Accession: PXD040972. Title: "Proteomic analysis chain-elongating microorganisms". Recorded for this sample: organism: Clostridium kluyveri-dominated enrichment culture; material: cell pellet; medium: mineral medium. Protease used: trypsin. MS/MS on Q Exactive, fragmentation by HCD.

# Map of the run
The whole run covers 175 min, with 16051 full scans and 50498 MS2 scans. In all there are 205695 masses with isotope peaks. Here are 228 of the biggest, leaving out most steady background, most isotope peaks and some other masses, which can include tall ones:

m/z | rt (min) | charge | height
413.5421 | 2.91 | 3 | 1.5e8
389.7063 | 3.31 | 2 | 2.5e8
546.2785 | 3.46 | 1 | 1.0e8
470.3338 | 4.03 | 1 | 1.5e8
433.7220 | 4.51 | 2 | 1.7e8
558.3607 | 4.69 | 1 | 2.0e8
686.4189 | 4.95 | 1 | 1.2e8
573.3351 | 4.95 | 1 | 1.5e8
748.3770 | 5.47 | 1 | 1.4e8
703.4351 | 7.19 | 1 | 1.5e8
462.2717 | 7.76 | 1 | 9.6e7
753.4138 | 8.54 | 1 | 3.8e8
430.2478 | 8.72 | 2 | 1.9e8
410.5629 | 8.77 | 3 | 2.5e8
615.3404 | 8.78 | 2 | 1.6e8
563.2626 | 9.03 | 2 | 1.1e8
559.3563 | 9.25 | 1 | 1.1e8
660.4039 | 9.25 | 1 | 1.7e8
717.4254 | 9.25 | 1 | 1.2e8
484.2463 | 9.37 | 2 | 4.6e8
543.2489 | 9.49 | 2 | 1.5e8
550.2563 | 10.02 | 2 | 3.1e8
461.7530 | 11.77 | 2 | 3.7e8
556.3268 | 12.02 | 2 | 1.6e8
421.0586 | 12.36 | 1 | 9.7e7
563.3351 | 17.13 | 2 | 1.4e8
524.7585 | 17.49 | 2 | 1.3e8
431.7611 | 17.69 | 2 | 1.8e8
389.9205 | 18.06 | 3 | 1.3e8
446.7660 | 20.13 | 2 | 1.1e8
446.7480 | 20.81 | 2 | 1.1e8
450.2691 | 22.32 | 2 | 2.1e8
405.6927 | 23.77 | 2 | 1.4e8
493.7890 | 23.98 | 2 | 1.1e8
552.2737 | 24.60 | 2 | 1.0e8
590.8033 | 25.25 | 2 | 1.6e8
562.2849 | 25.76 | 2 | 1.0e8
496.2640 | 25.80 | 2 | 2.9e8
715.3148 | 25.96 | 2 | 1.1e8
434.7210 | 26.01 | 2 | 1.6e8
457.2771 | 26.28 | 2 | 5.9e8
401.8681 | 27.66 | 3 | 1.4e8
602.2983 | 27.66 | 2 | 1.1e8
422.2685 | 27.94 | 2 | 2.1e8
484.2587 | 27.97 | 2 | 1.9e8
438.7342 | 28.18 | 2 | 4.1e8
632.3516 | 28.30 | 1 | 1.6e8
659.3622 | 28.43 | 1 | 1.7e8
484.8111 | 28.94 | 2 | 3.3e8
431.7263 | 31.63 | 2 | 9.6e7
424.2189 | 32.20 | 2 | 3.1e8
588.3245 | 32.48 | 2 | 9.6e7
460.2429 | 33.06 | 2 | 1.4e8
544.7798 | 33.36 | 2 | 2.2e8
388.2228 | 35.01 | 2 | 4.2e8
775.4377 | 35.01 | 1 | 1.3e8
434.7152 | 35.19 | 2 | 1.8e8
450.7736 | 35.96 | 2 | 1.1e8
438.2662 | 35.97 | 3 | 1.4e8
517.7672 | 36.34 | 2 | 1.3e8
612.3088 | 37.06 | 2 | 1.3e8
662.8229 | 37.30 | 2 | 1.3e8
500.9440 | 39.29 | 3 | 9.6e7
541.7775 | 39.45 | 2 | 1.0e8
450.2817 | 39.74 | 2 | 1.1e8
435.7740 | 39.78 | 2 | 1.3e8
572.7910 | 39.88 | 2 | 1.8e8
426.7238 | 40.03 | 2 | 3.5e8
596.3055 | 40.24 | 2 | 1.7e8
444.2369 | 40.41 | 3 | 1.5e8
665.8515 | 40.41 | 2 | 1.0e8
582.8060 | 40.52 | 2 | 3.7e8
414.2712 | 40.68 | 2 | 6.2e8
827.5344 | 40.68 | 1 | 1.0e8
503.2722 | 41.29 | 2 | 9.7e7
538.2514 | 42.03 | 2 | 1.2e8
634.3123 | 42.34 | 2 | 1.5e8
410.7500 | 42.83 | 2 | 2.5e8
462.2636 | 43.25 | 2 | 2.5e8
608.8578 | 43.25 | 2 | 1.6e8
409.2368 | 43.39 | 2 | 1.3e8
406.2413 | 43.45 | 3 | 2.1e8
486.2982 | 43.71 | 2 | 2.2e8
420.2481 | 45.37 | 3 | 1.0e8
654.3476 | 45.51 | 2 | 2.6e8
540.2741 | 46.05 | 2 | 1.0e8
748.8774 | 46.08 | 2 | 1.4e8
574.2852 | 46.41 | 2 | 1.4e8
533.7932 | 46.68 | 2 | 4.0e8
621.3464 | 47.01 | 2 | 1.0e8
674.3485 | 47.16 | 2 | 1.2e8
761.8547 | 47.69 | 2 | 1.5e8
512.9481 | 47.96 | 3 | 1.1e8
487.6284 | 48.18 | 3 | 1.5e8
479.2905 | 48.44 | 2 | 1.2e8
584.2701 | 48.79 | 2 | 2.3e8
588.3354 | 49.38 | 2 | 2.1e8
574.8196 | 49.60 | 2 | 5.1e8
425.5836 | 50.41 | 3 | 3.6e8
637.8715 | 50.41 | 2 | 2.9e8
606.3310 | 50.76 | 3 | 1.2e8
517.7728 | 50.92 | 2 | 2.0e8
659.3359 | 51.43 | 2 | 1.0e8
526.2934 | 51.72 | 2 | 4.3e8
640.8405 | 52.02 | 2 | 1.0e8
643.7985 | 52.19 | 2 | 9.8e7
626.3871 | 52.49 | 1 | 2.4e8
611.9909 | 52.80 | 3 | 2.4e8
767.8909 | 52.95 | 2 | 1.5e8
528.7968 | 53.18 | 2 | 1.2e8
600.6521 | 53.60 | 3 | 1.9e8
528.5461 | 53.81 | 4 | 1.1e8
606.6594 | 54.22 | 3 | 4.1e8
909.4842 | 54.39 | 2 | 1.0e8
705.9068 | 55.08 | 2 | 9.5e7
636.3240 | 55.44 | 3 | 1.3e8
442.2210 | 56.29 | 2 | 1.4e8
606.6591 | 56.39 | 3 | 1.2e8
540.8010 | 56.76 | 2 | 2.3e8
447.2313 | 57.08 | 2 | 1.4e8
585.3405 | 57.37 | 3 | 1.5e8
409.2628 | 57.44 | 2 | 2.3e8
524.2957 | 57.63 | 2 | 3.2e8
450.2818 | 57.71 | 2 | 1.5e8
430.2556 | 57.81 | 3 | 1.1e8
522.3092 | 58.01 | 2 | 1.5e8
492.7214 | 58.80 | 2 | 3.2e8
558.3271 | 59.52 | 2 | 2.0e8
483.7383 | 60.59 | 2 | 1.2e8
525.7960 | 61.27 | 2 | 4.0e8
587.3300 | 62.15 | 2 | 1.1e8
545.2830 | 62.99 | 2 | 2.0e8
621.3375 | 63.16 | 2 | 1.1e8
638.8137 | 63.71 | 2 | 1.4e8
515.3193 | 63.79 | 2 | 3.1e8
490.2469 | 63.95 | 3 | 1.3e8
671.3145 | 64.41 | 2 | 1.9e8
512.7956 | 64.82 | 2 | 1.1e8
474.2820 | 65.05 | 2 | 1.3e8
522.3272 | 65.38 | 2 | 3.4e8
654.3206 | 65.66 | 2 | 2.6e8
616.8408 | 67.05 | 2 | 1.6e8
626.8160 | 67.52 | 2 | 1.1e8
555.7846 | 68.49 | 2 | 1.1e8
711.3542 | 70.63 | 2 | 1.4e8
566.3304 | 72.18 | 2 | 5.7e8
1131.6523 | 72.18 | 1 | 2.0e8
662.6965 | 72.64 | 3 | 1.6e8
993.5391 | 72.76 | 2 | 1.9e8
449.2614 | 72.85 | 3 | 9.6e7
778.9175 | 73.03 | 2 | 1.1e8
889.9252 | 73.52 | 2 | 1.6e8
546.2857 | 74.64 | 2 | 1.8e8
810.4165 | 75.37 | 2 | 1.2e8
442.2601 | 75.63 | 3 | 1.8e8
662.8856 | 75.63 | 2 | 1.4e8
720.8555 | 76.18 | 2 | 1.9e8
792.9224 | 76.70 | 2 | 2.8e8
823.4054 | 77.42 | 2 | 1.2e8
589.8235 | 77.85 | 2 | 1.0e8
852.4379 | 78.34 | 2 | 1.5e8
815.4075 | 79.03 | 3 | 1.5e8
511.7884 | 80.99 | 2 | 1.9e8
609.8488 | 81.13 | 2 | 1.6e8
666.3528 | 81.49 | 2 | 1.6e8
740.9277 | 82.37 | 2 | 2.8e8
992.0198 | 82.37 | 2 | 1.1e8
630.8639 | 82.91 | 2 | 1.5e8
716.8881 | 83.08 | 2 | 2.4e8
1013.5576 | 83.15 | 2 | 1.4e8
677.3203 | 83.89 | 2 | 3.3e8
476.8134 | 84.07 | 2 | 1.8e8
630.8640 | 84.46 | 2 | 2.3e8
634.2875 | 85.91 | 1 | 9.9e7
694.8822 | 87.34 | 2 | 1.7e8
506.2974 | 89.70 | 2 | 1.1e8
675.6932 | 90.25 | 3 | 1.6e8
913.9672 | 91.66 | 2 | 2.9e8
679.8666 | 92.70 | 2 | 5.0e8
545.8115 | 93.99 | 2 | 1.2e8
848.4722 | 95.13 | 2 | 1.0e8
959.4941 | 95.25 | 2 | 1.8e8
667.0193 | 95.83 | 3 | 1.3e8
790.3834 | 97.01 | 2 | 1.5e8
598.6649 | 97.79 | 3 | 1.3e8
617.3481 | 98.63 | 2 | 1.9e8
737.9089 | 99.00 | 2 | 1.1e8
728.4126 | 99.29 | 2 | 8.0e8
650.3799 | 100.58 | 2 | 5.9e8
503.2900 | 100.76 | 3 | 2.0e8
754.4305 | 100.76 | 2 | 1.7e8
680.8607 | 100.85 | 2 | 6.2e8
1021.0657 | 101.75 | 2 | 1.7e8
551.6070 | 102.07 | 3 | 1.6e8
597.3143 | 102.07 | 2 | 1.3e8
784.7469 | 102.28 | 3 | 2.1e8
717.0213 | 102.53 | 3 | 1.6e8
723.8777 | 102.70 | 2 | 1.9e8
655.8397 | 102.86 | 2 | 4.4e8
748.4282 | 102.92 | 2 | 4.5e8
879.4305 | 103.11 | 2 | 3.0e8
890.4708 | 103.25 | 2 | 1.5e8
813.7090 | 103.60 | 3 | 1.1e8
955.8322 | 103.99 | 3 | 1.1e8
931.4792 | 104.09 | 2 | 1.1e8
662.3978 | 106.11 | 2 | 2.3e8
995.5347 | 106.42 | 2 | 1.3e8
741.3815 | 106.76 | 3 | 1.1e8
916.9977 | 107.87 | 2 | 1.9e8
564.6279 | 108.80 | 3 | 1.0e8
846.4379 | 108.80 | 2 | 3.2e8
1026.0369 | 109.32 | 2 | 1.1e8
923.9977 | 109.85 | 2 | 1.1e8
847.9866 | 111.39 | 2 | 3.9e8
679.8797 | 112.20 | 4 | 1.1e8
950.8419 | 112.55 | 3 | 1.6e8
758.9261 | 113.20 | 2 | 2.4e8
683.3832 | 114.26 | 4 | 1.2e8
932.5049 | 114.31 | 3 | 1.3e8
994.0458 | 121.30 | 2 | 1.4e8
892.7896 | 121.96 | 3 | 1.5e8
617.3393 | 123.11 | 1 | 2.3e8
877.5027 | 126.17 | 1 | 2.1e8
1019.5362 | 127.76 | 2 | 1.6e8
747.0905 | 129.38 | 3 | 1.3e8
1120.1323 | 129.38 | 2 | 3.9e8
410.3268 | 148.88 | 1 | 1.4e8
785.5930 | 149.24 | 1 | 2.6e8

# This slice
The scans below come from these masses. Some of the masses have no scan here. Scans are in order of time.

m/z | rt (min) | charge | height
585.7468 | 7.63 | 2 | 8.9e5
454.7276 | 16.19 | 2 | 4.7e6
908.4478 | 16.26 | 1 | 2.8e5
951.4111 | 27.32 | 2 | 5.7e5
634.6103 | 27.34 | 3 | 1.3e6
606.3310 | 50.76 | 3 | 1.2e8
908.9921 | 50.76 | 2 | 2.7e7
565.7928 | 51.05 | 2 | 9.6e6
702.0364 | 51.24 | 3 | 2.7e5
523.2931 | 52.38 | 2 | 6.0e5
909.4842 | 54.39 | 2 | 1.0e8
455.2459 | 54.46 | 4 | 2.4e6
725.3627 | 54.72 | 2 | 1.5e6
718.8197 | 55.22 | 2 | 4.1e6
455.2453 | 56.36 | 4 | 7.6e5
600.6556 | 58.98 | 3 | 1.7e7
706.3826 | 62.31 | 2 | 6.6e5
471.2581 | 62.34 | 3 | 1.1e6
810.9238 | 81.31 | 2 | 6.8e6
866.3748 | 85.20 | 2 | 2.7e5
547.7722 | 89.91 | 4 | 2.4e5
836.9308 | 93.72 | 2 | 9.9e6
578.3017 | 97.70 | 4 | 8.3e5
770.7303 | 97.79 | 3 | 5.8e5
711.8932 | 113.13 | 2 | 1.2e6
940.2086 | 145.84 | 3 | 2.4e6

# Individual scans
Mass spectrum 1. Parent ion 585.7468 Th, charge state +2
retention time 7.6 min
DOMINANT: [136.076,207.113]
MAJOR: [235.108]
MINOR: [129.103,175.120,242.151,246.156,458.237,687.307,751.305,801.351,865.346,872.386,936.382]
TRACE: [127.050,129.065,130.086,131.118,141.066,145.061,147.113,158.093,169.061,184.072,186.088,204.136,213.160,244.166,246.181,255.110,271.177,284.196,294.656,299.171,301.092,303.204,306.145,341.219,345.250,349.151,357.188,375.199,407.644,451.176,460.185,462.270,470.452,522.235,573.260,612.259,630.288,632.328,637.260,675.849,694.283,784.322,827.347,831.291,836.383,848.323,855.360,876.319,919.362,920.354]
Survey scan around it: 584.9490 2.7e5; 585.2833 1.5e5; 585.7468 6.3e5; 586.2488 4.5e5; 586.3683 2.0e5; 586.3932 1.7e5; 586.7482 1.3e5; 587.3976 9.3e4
Proposed peptide: AYANGGDM[+15.9949]EAR
Posterior probability: 99%
Interpreted peaks:
136.076	immonium Y
158.093	y1-NH3
175.120	y1
186.088	int(AN)
207.113	a2
235.108	b2
246.156	y2
306.145	b3
349.151	int(YAN)
357.188	y3-H2O
375.199	y3
458.237	y4-CH4SO
460.185	b5-NH3
522.235	y4
573.260	y5-CH4SO
630.288	y6-CH4SO
637.260	y5
687.307	y7-CH4SO
694.283	y6
751.305	y7
801.351	y8-CH4SO
848.323	y8-NH3
865.346	y8
872.386	y9-CH4SO
919.362	y9-NH3
936.382	y9

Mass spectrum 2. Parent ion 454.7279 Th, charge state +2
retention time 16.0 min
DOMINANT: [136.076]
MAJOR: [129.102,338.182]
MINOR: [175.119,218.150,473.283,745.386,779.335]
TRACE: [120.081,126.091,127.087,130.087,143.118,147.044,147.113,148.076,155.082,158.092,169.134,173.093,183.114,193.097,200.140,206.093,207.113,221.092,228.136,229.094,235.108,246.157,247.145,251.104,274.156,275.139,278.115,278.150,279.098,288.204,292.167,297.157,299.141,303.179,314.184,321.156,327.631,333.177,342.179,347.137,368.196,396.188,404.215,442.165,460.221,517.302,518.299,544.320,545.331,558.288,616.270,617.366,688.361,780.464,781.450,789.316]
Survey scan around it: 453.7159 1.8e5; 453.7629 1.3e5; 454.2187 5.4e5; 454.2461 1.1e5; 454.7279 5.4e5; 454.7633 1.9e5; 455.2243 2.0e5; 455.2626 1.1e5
Proposed peptide: YGGNIADAK
Posterior probability: 99%
Interpreted peaks:
129.102	y1-H2O
130.087	y1-NH3
136.076	immonium Y
147.113	y1
193.097	a2
200.140	y2-H2O
218.150	y2
221.092	b2
229.094	int(GGN)
278.115	b3
333.177	y3
342.179	int(GGNI)
404.215	y4
517.302	y5
688.361	y7
745.386	y8

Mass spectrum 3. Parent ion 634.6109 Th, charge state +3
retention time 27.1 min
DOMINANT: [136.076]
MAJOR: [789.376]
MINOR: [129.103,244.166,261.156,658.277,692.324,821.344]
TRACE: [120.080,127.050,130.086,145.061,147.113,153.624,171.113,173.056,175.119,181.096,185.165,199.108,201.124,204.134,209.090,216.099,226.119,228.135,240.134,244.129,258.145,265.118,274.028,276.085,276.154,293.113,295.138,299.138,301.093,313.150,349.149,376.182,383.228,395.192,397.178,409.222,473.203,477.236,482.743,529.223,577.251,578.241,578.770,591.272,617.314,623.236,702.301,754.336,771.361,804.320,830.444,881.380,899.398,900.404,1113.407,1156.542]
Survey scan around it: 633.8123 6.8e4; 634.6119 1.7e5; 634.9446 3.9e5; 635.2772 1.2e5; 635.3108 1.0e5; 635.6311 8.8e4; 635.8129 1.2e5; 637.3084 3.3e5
Proposed peptide: DGN[+0.9840]GKNAYYEPTNTDNK
Posterior probability: 85%
Next best: DGNGKN[+0.9840]AYYEPTNTDNK (5%)
Interpreted peaks, assuming the first:
129.103	y1-H2O
130.086	y1-NH3
136.076	immonium Y
145.061	a2
147.113	y1
171.113	int(PT-CO)
173.056	b2
181.096	int(PT-H2O)
199.108	int(PT)
216.099	int(TN)
244.129	y2-NH3
261.156	y2
265.118	int(YE-CO)
293.113	int(YE)
313.150	int(PTN)
349.149	int(NAY)
376.182	y3
395.192	y7++
473.203	b5
477.236	y4
529.223	int(PTNTD)
591.272	y5
658.277	b7
692.324	y6
771.361	y7-H2O
789.376	y7
804.320	b8-NH3
821.344	b8
900.404	y8-H2O

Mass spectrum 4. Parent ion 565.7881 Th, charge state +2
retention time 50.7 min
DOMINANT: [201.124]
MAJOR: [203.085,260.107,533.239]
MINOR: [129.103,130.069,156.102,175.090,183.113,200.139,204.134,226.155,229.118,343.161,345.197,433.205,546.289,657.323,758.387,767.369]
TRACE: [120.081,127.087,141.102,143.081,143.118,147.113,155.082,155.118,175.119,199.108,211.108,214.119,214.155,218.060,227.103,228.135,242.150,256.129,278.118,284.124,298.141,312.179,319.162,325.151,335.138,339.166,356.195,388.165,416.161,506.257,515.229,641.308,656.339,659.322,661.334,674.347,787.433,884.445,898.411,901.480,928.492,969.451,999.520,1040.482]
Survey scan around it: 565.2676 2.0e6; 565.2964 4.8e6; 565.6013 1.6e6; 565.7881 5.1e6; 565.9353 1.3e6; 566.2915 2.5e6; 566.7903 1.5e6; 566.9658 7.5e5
Proposed peptide: MAGLPKPTGC[+57.0215]V
Posterior probability: 99%
Interpreted peaks:
175.090	a2
203.085	b2
242.150	int(AGL)
256.129	int(PTG)
260.107	b3
278.118	y2
335.138	y3
416.161	int(PTGC[+57.0215])
515.229	y5-H2O
533.239	y5
641.308	int(PKPTGC[+57.0215])
661.334	y6
758.387	y7
928.492	y9
999.520	y10

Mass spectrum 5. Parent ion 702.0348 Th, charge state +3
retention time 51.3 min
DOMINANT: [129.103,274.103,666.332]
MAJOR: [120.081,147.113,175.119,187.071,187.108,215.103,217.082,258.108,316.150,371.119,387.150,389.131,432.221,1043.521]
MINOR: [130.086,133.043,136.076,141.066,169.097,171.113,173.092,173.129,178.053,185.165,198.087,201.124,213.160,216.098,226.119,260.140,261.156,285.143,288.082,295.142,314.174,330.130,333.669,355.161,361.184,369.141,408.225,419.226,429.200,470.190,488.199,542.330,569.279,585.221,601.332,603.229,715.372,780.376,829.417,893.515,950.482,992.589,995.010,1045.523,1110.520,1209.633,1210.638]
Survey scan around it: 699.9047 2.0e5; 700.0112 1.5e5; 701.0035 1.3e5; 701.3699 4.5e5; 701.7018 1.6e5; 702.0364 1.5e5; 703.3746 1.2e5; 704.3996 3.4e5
Proposed peptide: no reliable match

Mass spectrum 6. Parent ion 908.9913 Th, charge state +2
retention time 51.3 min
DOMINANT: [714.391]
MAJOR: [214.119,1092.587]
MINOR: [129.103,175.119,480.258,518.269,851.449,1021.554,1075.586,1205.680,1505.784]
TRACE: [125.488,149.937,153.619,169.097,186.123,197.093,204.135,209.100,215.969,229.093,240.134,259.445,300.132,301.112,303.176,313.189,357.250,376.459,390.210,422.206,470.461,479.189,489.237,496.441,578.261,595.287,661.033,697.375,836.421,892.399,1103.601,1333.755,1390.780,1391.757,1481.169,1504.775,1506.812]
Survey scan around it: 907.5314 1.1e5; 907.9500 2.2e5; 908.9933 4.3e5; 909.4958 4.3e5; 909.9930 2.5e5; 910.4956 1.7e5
Proposed peptide: VNVNGGAIALGHPVGASGAR
Posterior probability: 99%
Interpreted peaks:
175.119	y1
186.123	a2
197.093	b2-NH3
214.119	b2
229.093	int(NGG)
300.132	int(NGGA)
303.176	y3
313.189	b3
390.210	y4
518.269	y6
595.287	b7-NH3
697.375	y8-NH3
714.391	y8
851.449	y9
1021.554	y11
1075.586	y12-NH3
1092.587	y12
1103.601	b12
1205.680	y13
1333.755	y15
1390.780	y16
1504.775	y17
1505.784	y17 iso1

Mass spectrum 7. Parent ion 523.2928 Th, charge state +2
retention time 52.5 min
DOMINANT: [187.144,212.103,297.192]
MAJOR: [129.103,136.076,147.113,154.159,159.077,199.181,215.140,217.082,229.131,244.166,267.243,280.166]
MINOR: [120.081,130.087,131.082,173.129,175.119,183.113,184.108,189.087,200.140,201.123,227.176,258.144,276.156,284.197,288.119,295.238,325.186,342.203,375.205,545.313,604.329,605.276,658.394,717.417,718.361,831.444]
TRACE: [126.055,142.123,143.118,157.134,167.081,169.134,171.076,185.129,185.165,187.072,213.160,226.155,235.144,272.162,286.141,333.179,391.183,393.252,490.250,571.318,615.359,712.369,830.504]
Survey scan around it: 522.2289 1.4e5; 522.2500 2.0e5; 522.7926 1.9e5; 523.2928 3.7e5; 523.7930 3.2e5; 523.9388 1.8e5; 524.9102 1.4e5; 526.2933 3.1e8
Proposed peptide: TIIIDVDEK
Posterior probability: 99%
Interpreted peaks:
129.103	y1-H2O
130.087	y1-NH3
147.113	y1
187.144	a2
215.140	b2
258.144	y2-H2O
276.156	y2
342.203	int(IID)
391.183	y3
490.250	y4
605.276	y5
718.361	y6
831.444	y7

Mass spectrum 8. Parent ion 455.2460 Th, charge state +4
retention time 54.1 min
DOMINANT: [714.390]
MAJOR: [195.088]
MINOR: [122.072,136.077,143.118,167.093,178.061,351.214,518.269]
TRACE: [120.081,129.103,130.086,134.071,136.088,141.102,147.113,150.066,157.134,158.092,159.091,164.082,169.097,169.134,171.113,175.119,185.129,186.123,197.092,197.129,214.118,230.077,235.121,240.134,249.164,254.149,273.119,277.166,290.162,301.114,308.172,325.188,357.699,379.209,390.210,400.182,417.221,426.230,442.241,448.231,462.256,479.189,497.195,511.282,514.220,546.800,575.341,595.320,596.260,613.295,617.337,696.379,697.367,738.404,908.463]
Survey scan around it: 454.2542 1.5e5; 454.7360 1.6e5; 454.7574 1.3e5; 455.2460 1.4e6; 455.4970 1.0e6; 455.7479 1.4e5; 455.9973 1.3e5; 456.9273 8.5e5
Relative to scan 6, the neutral mass is about 0.99 Da heavier. The peaks in common include that scan's b2, y1, y4, y6 and y8.
Proposed peptide: VNVN[+0.9840]GGAIALGHPVGASGAR
Posterior probability: 90%
Interpreted peaks:
143.118	int(LG-CO)
157.134	int(AI-CO)
158.092	y1-NH3
167.093	int(GH-CO)
169.134	int(PV-CO)
171.113	int(LG)
175.119	y1
185.129	int(AI)
186.123	a2
195.088	int(GH)
197.092	b2-NH3
197.129	int(PV)
214.118	b2
230.077	int(N[+0.9840]GG)
235.121	int(HP)
254.149	int(PVG)
273.119	int(GASG)
301.114	int(N[+0.9840]GGA)
308.172	int(LGH)
325.188	int(PVGA)
357.699	y8++
379.209	int(ALGH)
390.210	y4
417.221	y9-H2O++
426.230	y9++
511.282	y11++
518.269	y6
546.800	y12++
613.295	b7
617.337	y7
696.379	y8-H2O
697.367	y8-NH3
714.390	y8
908.463	y10

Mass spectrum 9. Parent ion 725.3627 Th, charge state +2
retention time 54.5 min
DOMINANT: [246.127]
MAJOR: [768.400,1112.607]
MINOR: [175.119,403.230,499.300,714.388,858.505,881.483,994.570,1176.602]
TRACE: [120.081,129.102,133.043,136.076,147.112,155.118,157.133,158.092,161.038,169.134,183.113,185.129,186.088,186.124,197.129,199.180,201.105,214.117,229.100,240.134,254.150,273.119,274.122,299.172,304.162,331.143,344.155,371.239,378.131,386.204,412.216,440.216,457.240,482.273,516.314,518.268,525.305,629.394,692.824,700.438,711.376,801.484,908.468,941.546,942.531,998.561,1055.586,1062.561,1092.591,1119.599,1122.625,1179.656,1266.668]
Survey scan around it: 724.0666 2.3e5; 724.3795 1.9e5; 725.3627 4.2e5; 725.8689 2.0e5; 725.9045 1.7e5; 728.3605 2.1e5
Proposed peptide: C[+57.0215]IGGGM[+15.9949]GTALIVER
Posterior probability: 99%
Interpreted peaks:
133.043	a1
157.133	int(AL-CO)
158.092	y1-NH3
175.119	y1
185.129	int(AL)
246.127	a2
274.122	b2
304.162	y2
331.143	b3
386.204	y3-NH3
403.230	y3
516.314	y4
629.394	y5
700.438	y6
801.484	y7
858.505	y8
941.546	y9-CH4SO
998.561	y10-CH4SO
1055.586	y11-CH4SO
1062.561	y10
1112.607	y12-CH4SO
1176.602	y12

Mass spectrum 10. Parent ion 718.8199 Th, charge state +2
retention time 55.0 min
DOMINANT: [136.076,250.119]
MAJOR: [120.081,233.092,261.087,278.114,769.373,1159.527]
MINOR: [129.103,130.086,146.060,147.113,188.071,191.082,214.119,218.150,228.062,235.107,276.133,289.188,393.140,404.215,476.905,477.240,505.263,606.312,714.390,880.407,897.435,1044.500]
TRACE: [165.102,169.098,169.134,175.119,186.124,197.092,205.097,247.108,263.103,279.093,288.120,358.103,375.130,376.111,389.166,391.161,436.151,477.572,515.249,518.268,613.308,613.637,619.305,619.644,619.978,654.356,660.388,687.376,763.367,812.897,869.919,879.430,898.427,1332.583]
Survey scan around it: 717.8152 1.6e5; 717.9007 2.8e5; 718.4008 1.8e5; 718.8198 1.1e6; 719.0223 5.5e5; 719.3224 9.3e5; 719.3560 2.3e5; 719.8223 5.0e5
Proposed peptide: NYDFQYTTDAAK
Posterior probability: 99%
Interpreted peaks:
120.081	immonium F
129.103	y1-H2O
130.086	y1-NH3
136.076	immonium Y
147.113	y1
218.150	y2
235.107	int(DF-CO)
250.119	a2
261.087	b2-NH3
263.103	int(DF)
276.133	int(FQ)
278.114	b2
288.120	int(TDA)
289.188	y3
375.130	b3-H2O
376.111	b3-NH3
389.166	int(TTDA)
391.161	int(DFQ)
393.140	b3
404.215	y4
505.263	y5
606.312	y6
769.373	y7
879.430	y8-H2O
880.407	y8-NH3
897.435	y8
1044.500	y9
1159.527	y10

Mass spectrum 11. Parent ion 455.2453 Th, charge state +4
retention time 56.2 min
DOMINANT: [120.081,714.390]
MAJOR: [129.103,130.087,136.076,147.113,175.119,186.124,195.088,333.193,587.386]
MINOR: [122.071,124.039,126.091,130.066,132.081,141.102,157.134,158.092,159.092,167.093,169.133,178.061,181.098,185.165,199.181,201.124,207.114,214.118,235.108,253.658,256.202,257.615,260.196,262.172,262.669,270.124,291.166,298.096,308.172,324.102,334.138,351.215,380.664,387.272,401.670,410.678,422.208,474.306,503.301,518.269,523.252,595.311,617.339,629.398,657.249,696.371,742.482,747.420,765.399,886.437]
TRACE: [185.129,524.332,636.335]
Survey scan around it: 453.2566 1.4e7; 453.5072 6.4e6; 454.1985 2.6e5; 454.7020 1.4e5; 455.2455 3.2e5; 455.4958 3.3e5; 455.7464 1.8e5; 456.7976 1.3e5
The same precursor as scan 8, but 2 min later. Recurring here: scan 8's b2, y1, y6, y7 and y8.
Proposed peptide: VNVN[+0.9840]GGAIALGHPVGASGAR
Posterior probability: 70%
Interpreted peaks:
158.092	y1-NH3
175.119	y1
186.124	a2
214.118	b2
518.269	y6
617.339	y7
714.390	y8

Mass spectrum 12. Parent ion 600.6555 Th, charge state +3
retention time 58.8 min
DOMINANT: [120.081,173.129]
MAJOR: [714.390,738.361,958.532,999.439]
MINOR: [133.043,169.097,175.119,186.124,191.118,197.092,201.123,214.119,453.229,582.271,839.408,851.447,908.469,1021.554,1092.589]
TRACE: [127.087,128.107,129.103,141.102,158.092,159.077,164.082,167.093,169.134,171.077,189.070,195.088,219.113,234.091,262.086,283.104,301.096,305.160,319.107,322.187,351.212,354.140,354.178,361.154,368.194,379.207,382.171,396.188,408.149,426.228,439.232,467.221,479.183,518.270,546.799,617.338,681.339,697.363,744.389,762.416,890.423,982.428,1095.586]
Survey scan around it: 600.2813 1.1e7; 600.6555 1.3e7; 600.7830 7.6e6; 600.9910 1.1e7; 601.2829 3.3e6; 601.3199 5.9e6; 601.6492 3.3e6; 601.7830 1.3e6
Relative to scan 6, the neutral mass is about 17.02 Da lighter. Recurring here: scan 6's b2, y1, y6, y8, y9, y11 and y12.
Proposed peptide: VNVN[-17.0265]GGAIALGHPVGASGAR
Posterior probability: 70%
Interpreted peaks:
158.092	y1-NH3
175.119	y1
186.124	a2
197.092	b2-NH3
214.119	b2
283.104	int(N[-17.0265]GGA)
379.207	int(ALGH)
426.228	y9++
439.232	a5
467.221	b5
518.270	y6
546.799	y12++
617.338	y7
697.363	y8-NH3
714.390	y8
744.389	y17++
851.447	y9
908.469	y10
1021.554	y11
1092.589	y12

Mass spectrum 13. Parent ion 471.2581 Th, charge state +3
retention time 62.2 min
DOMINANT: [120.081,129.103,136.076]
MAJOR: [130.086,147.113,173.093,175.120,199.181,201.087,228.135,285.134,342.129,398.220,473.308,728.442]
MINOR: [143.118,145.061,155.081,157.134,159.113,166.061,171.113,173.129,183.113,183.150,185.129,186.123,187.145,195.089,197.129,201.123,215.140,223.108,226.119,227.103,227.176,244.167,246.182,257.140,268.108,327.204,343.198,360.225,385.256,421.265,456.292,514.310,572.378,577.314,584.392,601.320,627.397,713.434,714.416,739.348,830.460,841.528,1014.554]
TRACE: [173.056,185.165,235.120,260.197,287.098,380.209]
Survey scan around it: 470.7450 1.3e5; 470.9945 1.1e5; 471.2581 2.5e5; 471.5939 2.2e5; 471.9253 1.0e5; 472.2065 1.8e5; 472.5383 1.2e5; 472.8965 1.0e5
Proposed peptide: LFHPEDTVINVK
Posterior probability: 99%
Interpreted peaks:
120.081	immonium F
129.103	y1-H2O
130.086	y1-NH3
147.113	y1
246.182	y2
327.204	int(VIN)
342.129	int(PED)
343.198	y3-NH3
360.225	y3
380.209	b3-H2O
398.220	b3
473.308	y4
572.378	y5
739.348	b6
1014.554	y9

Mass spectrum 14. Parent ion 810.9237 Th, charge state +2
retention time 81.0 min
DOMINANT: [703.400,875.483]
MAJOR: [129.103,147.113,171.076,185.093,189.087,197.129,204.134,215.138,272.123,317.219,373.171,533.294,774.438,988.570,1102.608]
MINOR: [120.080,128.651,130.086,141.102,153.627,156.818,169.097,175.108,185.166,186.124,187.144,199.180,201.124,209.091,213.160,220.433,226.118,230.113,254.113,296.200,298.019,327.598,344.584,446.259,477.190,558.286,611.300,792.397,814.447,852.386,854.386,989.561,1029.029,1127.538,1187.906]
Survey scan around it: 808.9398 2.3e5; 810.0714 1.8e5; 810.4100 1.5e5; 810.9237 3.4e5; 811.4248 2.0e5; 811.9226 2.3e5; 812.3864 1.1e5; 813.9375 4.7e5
Proposed peptide: STTTQNLTAGLSELGK
Posterior probability: 99%
Interpreted peaks:
129.103	y1-H2O
130.086	y1-NH3
147.113	y1
171.076	b2-H2O
186.124	y2-H2O
187.144	int(LT-CO)
189.087	b2
197.129	int(LT-H2O)
201.124	int(LS)
204.134	y2
215.138	int(LT)
230.113	int(TQ)
272.123	b3-H2O
317.219	y3
373.171	b4-H2O
446.259	y4
533.294	y5
703.400	y7
774.438	y8
875.483	y9
988.570	y10
1102.608	y11

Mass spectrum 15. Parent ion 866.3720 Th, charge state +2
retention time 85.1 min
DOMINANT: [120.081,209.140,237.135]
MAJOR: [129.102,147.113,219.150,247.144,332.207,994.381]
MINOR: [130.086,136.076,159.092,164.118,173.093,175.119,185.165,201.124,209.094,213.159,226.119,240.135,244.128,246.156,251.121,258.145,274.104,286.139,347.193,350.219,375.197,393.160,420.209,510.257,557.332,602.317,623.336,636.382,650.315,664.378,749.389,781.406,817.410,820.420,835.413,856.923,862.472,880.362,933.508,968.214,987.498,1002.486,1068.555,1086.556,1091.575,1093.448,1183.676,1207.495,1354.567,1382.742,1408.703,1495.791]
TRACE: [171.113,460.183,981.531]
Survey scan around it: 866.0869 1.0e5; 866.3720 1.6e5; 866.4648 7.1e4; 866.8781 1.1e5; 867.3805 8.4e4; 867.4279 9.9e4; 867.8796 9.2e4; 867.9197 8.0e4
Proposed peptide: FVMFNVNEC[+57.0215]TDEAR
Posterior probability: 90%
Interpreted peaks:
120.081	immonium F
175.119	y1
219.150	a2
246.156	y2
247.144	b2
375.197	y3
393.160	int(MFN)
880.362	y7
994.381	y8
1093.448	y9
1207.495	y10
1354.567	y11

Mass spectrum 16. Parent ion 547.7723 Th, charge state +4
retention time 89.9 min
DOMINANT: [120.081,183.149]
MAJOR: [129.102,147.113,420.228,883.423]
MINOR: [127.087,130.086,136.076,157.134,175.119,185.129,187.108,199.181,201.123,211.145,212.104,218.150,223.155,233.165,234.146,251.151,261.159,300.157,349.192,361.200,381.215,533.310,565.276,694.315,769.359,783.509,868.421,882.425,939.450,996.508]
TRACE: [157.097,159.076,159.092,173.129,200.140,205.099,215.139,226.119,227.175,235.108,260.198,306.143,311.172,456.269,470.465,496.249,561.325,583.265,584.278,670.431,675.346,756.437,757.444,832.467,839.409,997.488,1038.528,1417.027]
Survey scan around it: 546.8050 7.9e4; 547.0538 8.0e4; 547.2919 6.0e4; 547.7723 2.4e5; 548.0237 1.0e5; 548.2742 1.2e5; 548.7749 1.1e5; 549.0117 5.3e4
Proposed peptide: HIQADEAGNKDFSELIAMAK
Posterior probability: 90%
Interpreted peaks:
120.081	immonium F
129.102	y1-H2O
130.086	y1-NH3
147.113	y1
200.140	y2-H2O
201.123	y2-NH3
218.150	y2
223.155	a2
251.151	b2
349.192	y3
361.200	b3-H2O
420.228	y4
533.310	y5
565.276	b5
675.346	y12-NH3++
694.315	b6

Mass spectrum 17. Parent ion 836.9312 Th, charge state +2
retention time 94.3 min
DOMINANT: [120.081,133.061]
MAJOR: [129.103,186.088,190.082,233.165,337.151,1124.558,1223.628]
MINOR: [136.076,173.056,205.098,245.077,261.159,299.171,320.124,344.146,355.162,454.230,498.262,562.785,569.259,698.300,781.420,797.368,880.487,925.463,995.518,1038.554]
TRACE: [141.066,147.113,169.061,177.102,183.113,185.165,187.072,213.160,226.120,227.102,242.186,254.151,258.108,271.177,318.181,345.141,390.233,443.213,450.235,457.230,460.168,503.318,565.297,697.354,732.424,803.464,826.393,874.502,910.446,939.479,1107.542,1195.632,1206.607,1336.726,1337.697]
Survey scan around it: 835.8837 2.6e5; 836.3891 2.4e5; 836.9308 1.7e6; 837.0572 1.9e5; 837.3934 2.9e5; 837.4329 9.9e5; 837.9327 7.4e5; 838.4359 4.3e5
Proposed peptide: ANVKPEQIDEVIFGN
Posterior probability: 99%
Interpreted peaks:
120.081	immonium F
133.061	y1
169.061	b2-NH3
173.056	y2-NH3
177.102	int(FG-CO)
185.165	int(VI-CO)
186.088	b2
190.082	y2
205.098	int(FG)
213.160	int(VI)
227.102	int(PE)
233.165	int(IF-CO)
245.077	int(DE)
258.108	int(EQ)
261.159	int(IF)
318.181	int(IFG)
320.124	y3-NH3
337.151	y3
344.146	int(DEV)
355.162	int(PEQ)
450.235	y4
457.230	int(IDEV)
498.262	b9++
562.785	b10++
880.487	b8
995.518	b9
1107.542	b10-NH3
1124.558	b10
1195.632	a11
1206.607	b11-NH3
1223.628	b11

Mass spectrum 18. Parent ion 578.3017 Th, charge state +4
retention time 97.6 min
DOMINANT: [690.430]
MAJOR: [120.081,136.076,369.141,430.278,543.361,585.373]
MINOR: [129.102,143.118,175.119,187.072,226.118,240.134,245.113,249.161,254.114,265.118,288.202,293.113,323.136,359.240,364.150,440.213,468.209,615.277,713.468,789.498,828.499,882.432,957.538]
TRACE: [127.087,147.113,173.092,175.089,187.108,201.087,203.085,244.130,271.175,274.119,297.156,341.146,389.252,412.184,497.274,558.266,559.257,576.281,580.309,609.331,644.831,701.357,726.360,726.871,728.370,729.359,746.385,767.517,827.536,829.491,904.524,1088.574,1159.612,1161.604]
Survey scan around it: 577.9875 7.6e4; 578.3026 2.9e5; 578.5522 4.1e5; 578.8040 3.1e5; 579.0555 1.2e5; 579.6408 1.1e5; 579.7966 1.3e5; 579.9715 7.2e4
Proposed peptide: QKGDFIGIYEAMEDKPVTIR
Posterior probability: 99%
Interpreted peaks:
120.081	b2-H2O++
136.076	immonium Y
175.119	y1
240.134	b2-NH3
271.175	y2-NH3
288.202	y2
297.156	b3-NH3
364.150	int(YEA)
389.252	y3
412.184	b4-NH3
558.266	b5-H2O
559.257	b5-NH3
576.281	b5
580.309	y10++
585.373	y5
644.831	y11++
713.468	y6
726.360	y12++
728.370	b7-H2O
729.359	b7-NH3
746.385	b7
828.499	y7
957.538	y8
1088.574	y9
1159.612	y10

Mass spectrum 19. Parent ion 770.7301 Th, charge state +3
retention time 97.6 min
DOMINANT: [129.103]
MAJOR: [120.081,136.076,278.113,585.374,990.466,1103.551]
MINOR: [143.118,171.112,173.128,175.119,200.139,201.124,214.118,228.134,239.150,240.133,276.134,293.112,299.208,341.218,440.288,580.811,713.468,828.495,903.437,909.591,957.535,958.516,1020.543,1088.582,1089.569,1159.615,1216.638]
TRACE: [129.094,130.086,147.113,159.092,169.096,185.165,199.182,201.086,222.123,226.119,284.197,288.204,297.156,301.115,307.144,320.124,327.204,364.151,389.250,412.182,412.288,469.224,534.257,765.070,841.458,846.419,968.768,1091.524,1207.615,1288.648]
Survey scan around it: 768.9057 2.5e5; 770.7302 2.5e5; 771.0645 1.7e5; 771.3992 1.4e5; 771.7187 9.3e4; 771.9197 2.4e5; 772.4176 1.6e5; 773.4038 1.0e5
Same neutral mass as scan 18, in a different charge state and at about the same time. Recurring here: scan 18's y2, y3, y5, y6, y7, y8, y9 and y10.
Proposed peptide: QKGDFIGIYEAMEDKPVTIR
Posterior probability: 99%
Interpreted peaks:
120.081	b2-H2O++
136.076	immonium Y
175.119	y1
239.150	b2-H2O
240.133	b2-NH3
284.197	int(IGI)
288.204	y2
297.156	b3-NH3
320.124	int(GDF)
364.151	int(YEA)
389.250	y3
412.182	b4-NH3
585.374	y5
713.468	y6
828.495	y7
841.458	b8-H2O
957.535	y8
1088.582	y9
1159.615	y10
1288.648	y11

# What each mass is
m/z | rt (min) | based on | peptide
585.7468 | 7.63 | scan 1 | AYANGGDM[+15.9949]EAR
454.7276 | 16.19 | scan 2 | YGGNIADAK
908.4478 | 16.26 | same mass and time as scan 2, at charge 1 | YGGNIADAK
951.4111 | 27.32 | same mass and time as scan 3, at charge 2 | DGN[+0.9840]GKNAYYEPTNTDNK (site uncertain)
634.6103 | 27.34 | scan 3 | DGN[+0.9840]GKNAYYEPTNTDNK (site uncertain)
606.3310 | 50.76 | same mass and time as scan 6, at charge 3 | VNVNGGAIALGHPVGASGAR
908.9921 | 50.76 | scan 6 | VNVNGGAIALGHPVGASGAR
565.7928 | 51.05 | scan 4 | MAGLPKPTGC[+57.0215]V
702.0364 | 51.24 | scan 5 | unlabelled
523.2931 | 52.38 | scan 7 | TIIIDVDEK
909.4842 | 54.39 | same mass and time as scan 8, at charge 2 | VNVN[+0.9840]GGAIALGHPVGASGAR
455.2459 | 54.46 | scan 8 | VNVN[+0.9840]GGAIALGHPVGASGAR
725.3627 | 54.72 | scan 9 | C[+57.0215]IGGGM[+15.9949]GTALIVER
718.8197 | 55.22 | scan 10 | NYDFQYTTDAAK
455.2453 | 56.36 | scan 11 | VNVN[+0.9840]GGAIALGHPVGASGAR (uncertain)
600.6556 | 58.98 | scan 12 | VNVN[-17.0265]GGAIALGHPVGASGAR (uncertain)
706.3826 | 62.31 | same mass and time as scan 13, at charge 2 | LFHPEDTVINVK
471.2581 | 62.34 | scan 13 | LFHPEDTVINVK
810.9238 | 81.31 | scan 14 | STTTQNLTAGLSELGK
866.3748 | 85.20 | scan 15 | FVMFNVNEC[+57.0215]TDEAR
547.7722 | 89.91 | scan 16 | HIQADEAGNKDFSELIAMAK
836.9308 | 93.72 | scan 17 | ANVKPEQIDEVIFGN
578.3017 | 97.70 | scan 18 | QKGDFIGIYEAMEDKPVTIR
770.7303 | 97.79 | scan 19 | QKGDFIGIYEAMEDKPVTIR
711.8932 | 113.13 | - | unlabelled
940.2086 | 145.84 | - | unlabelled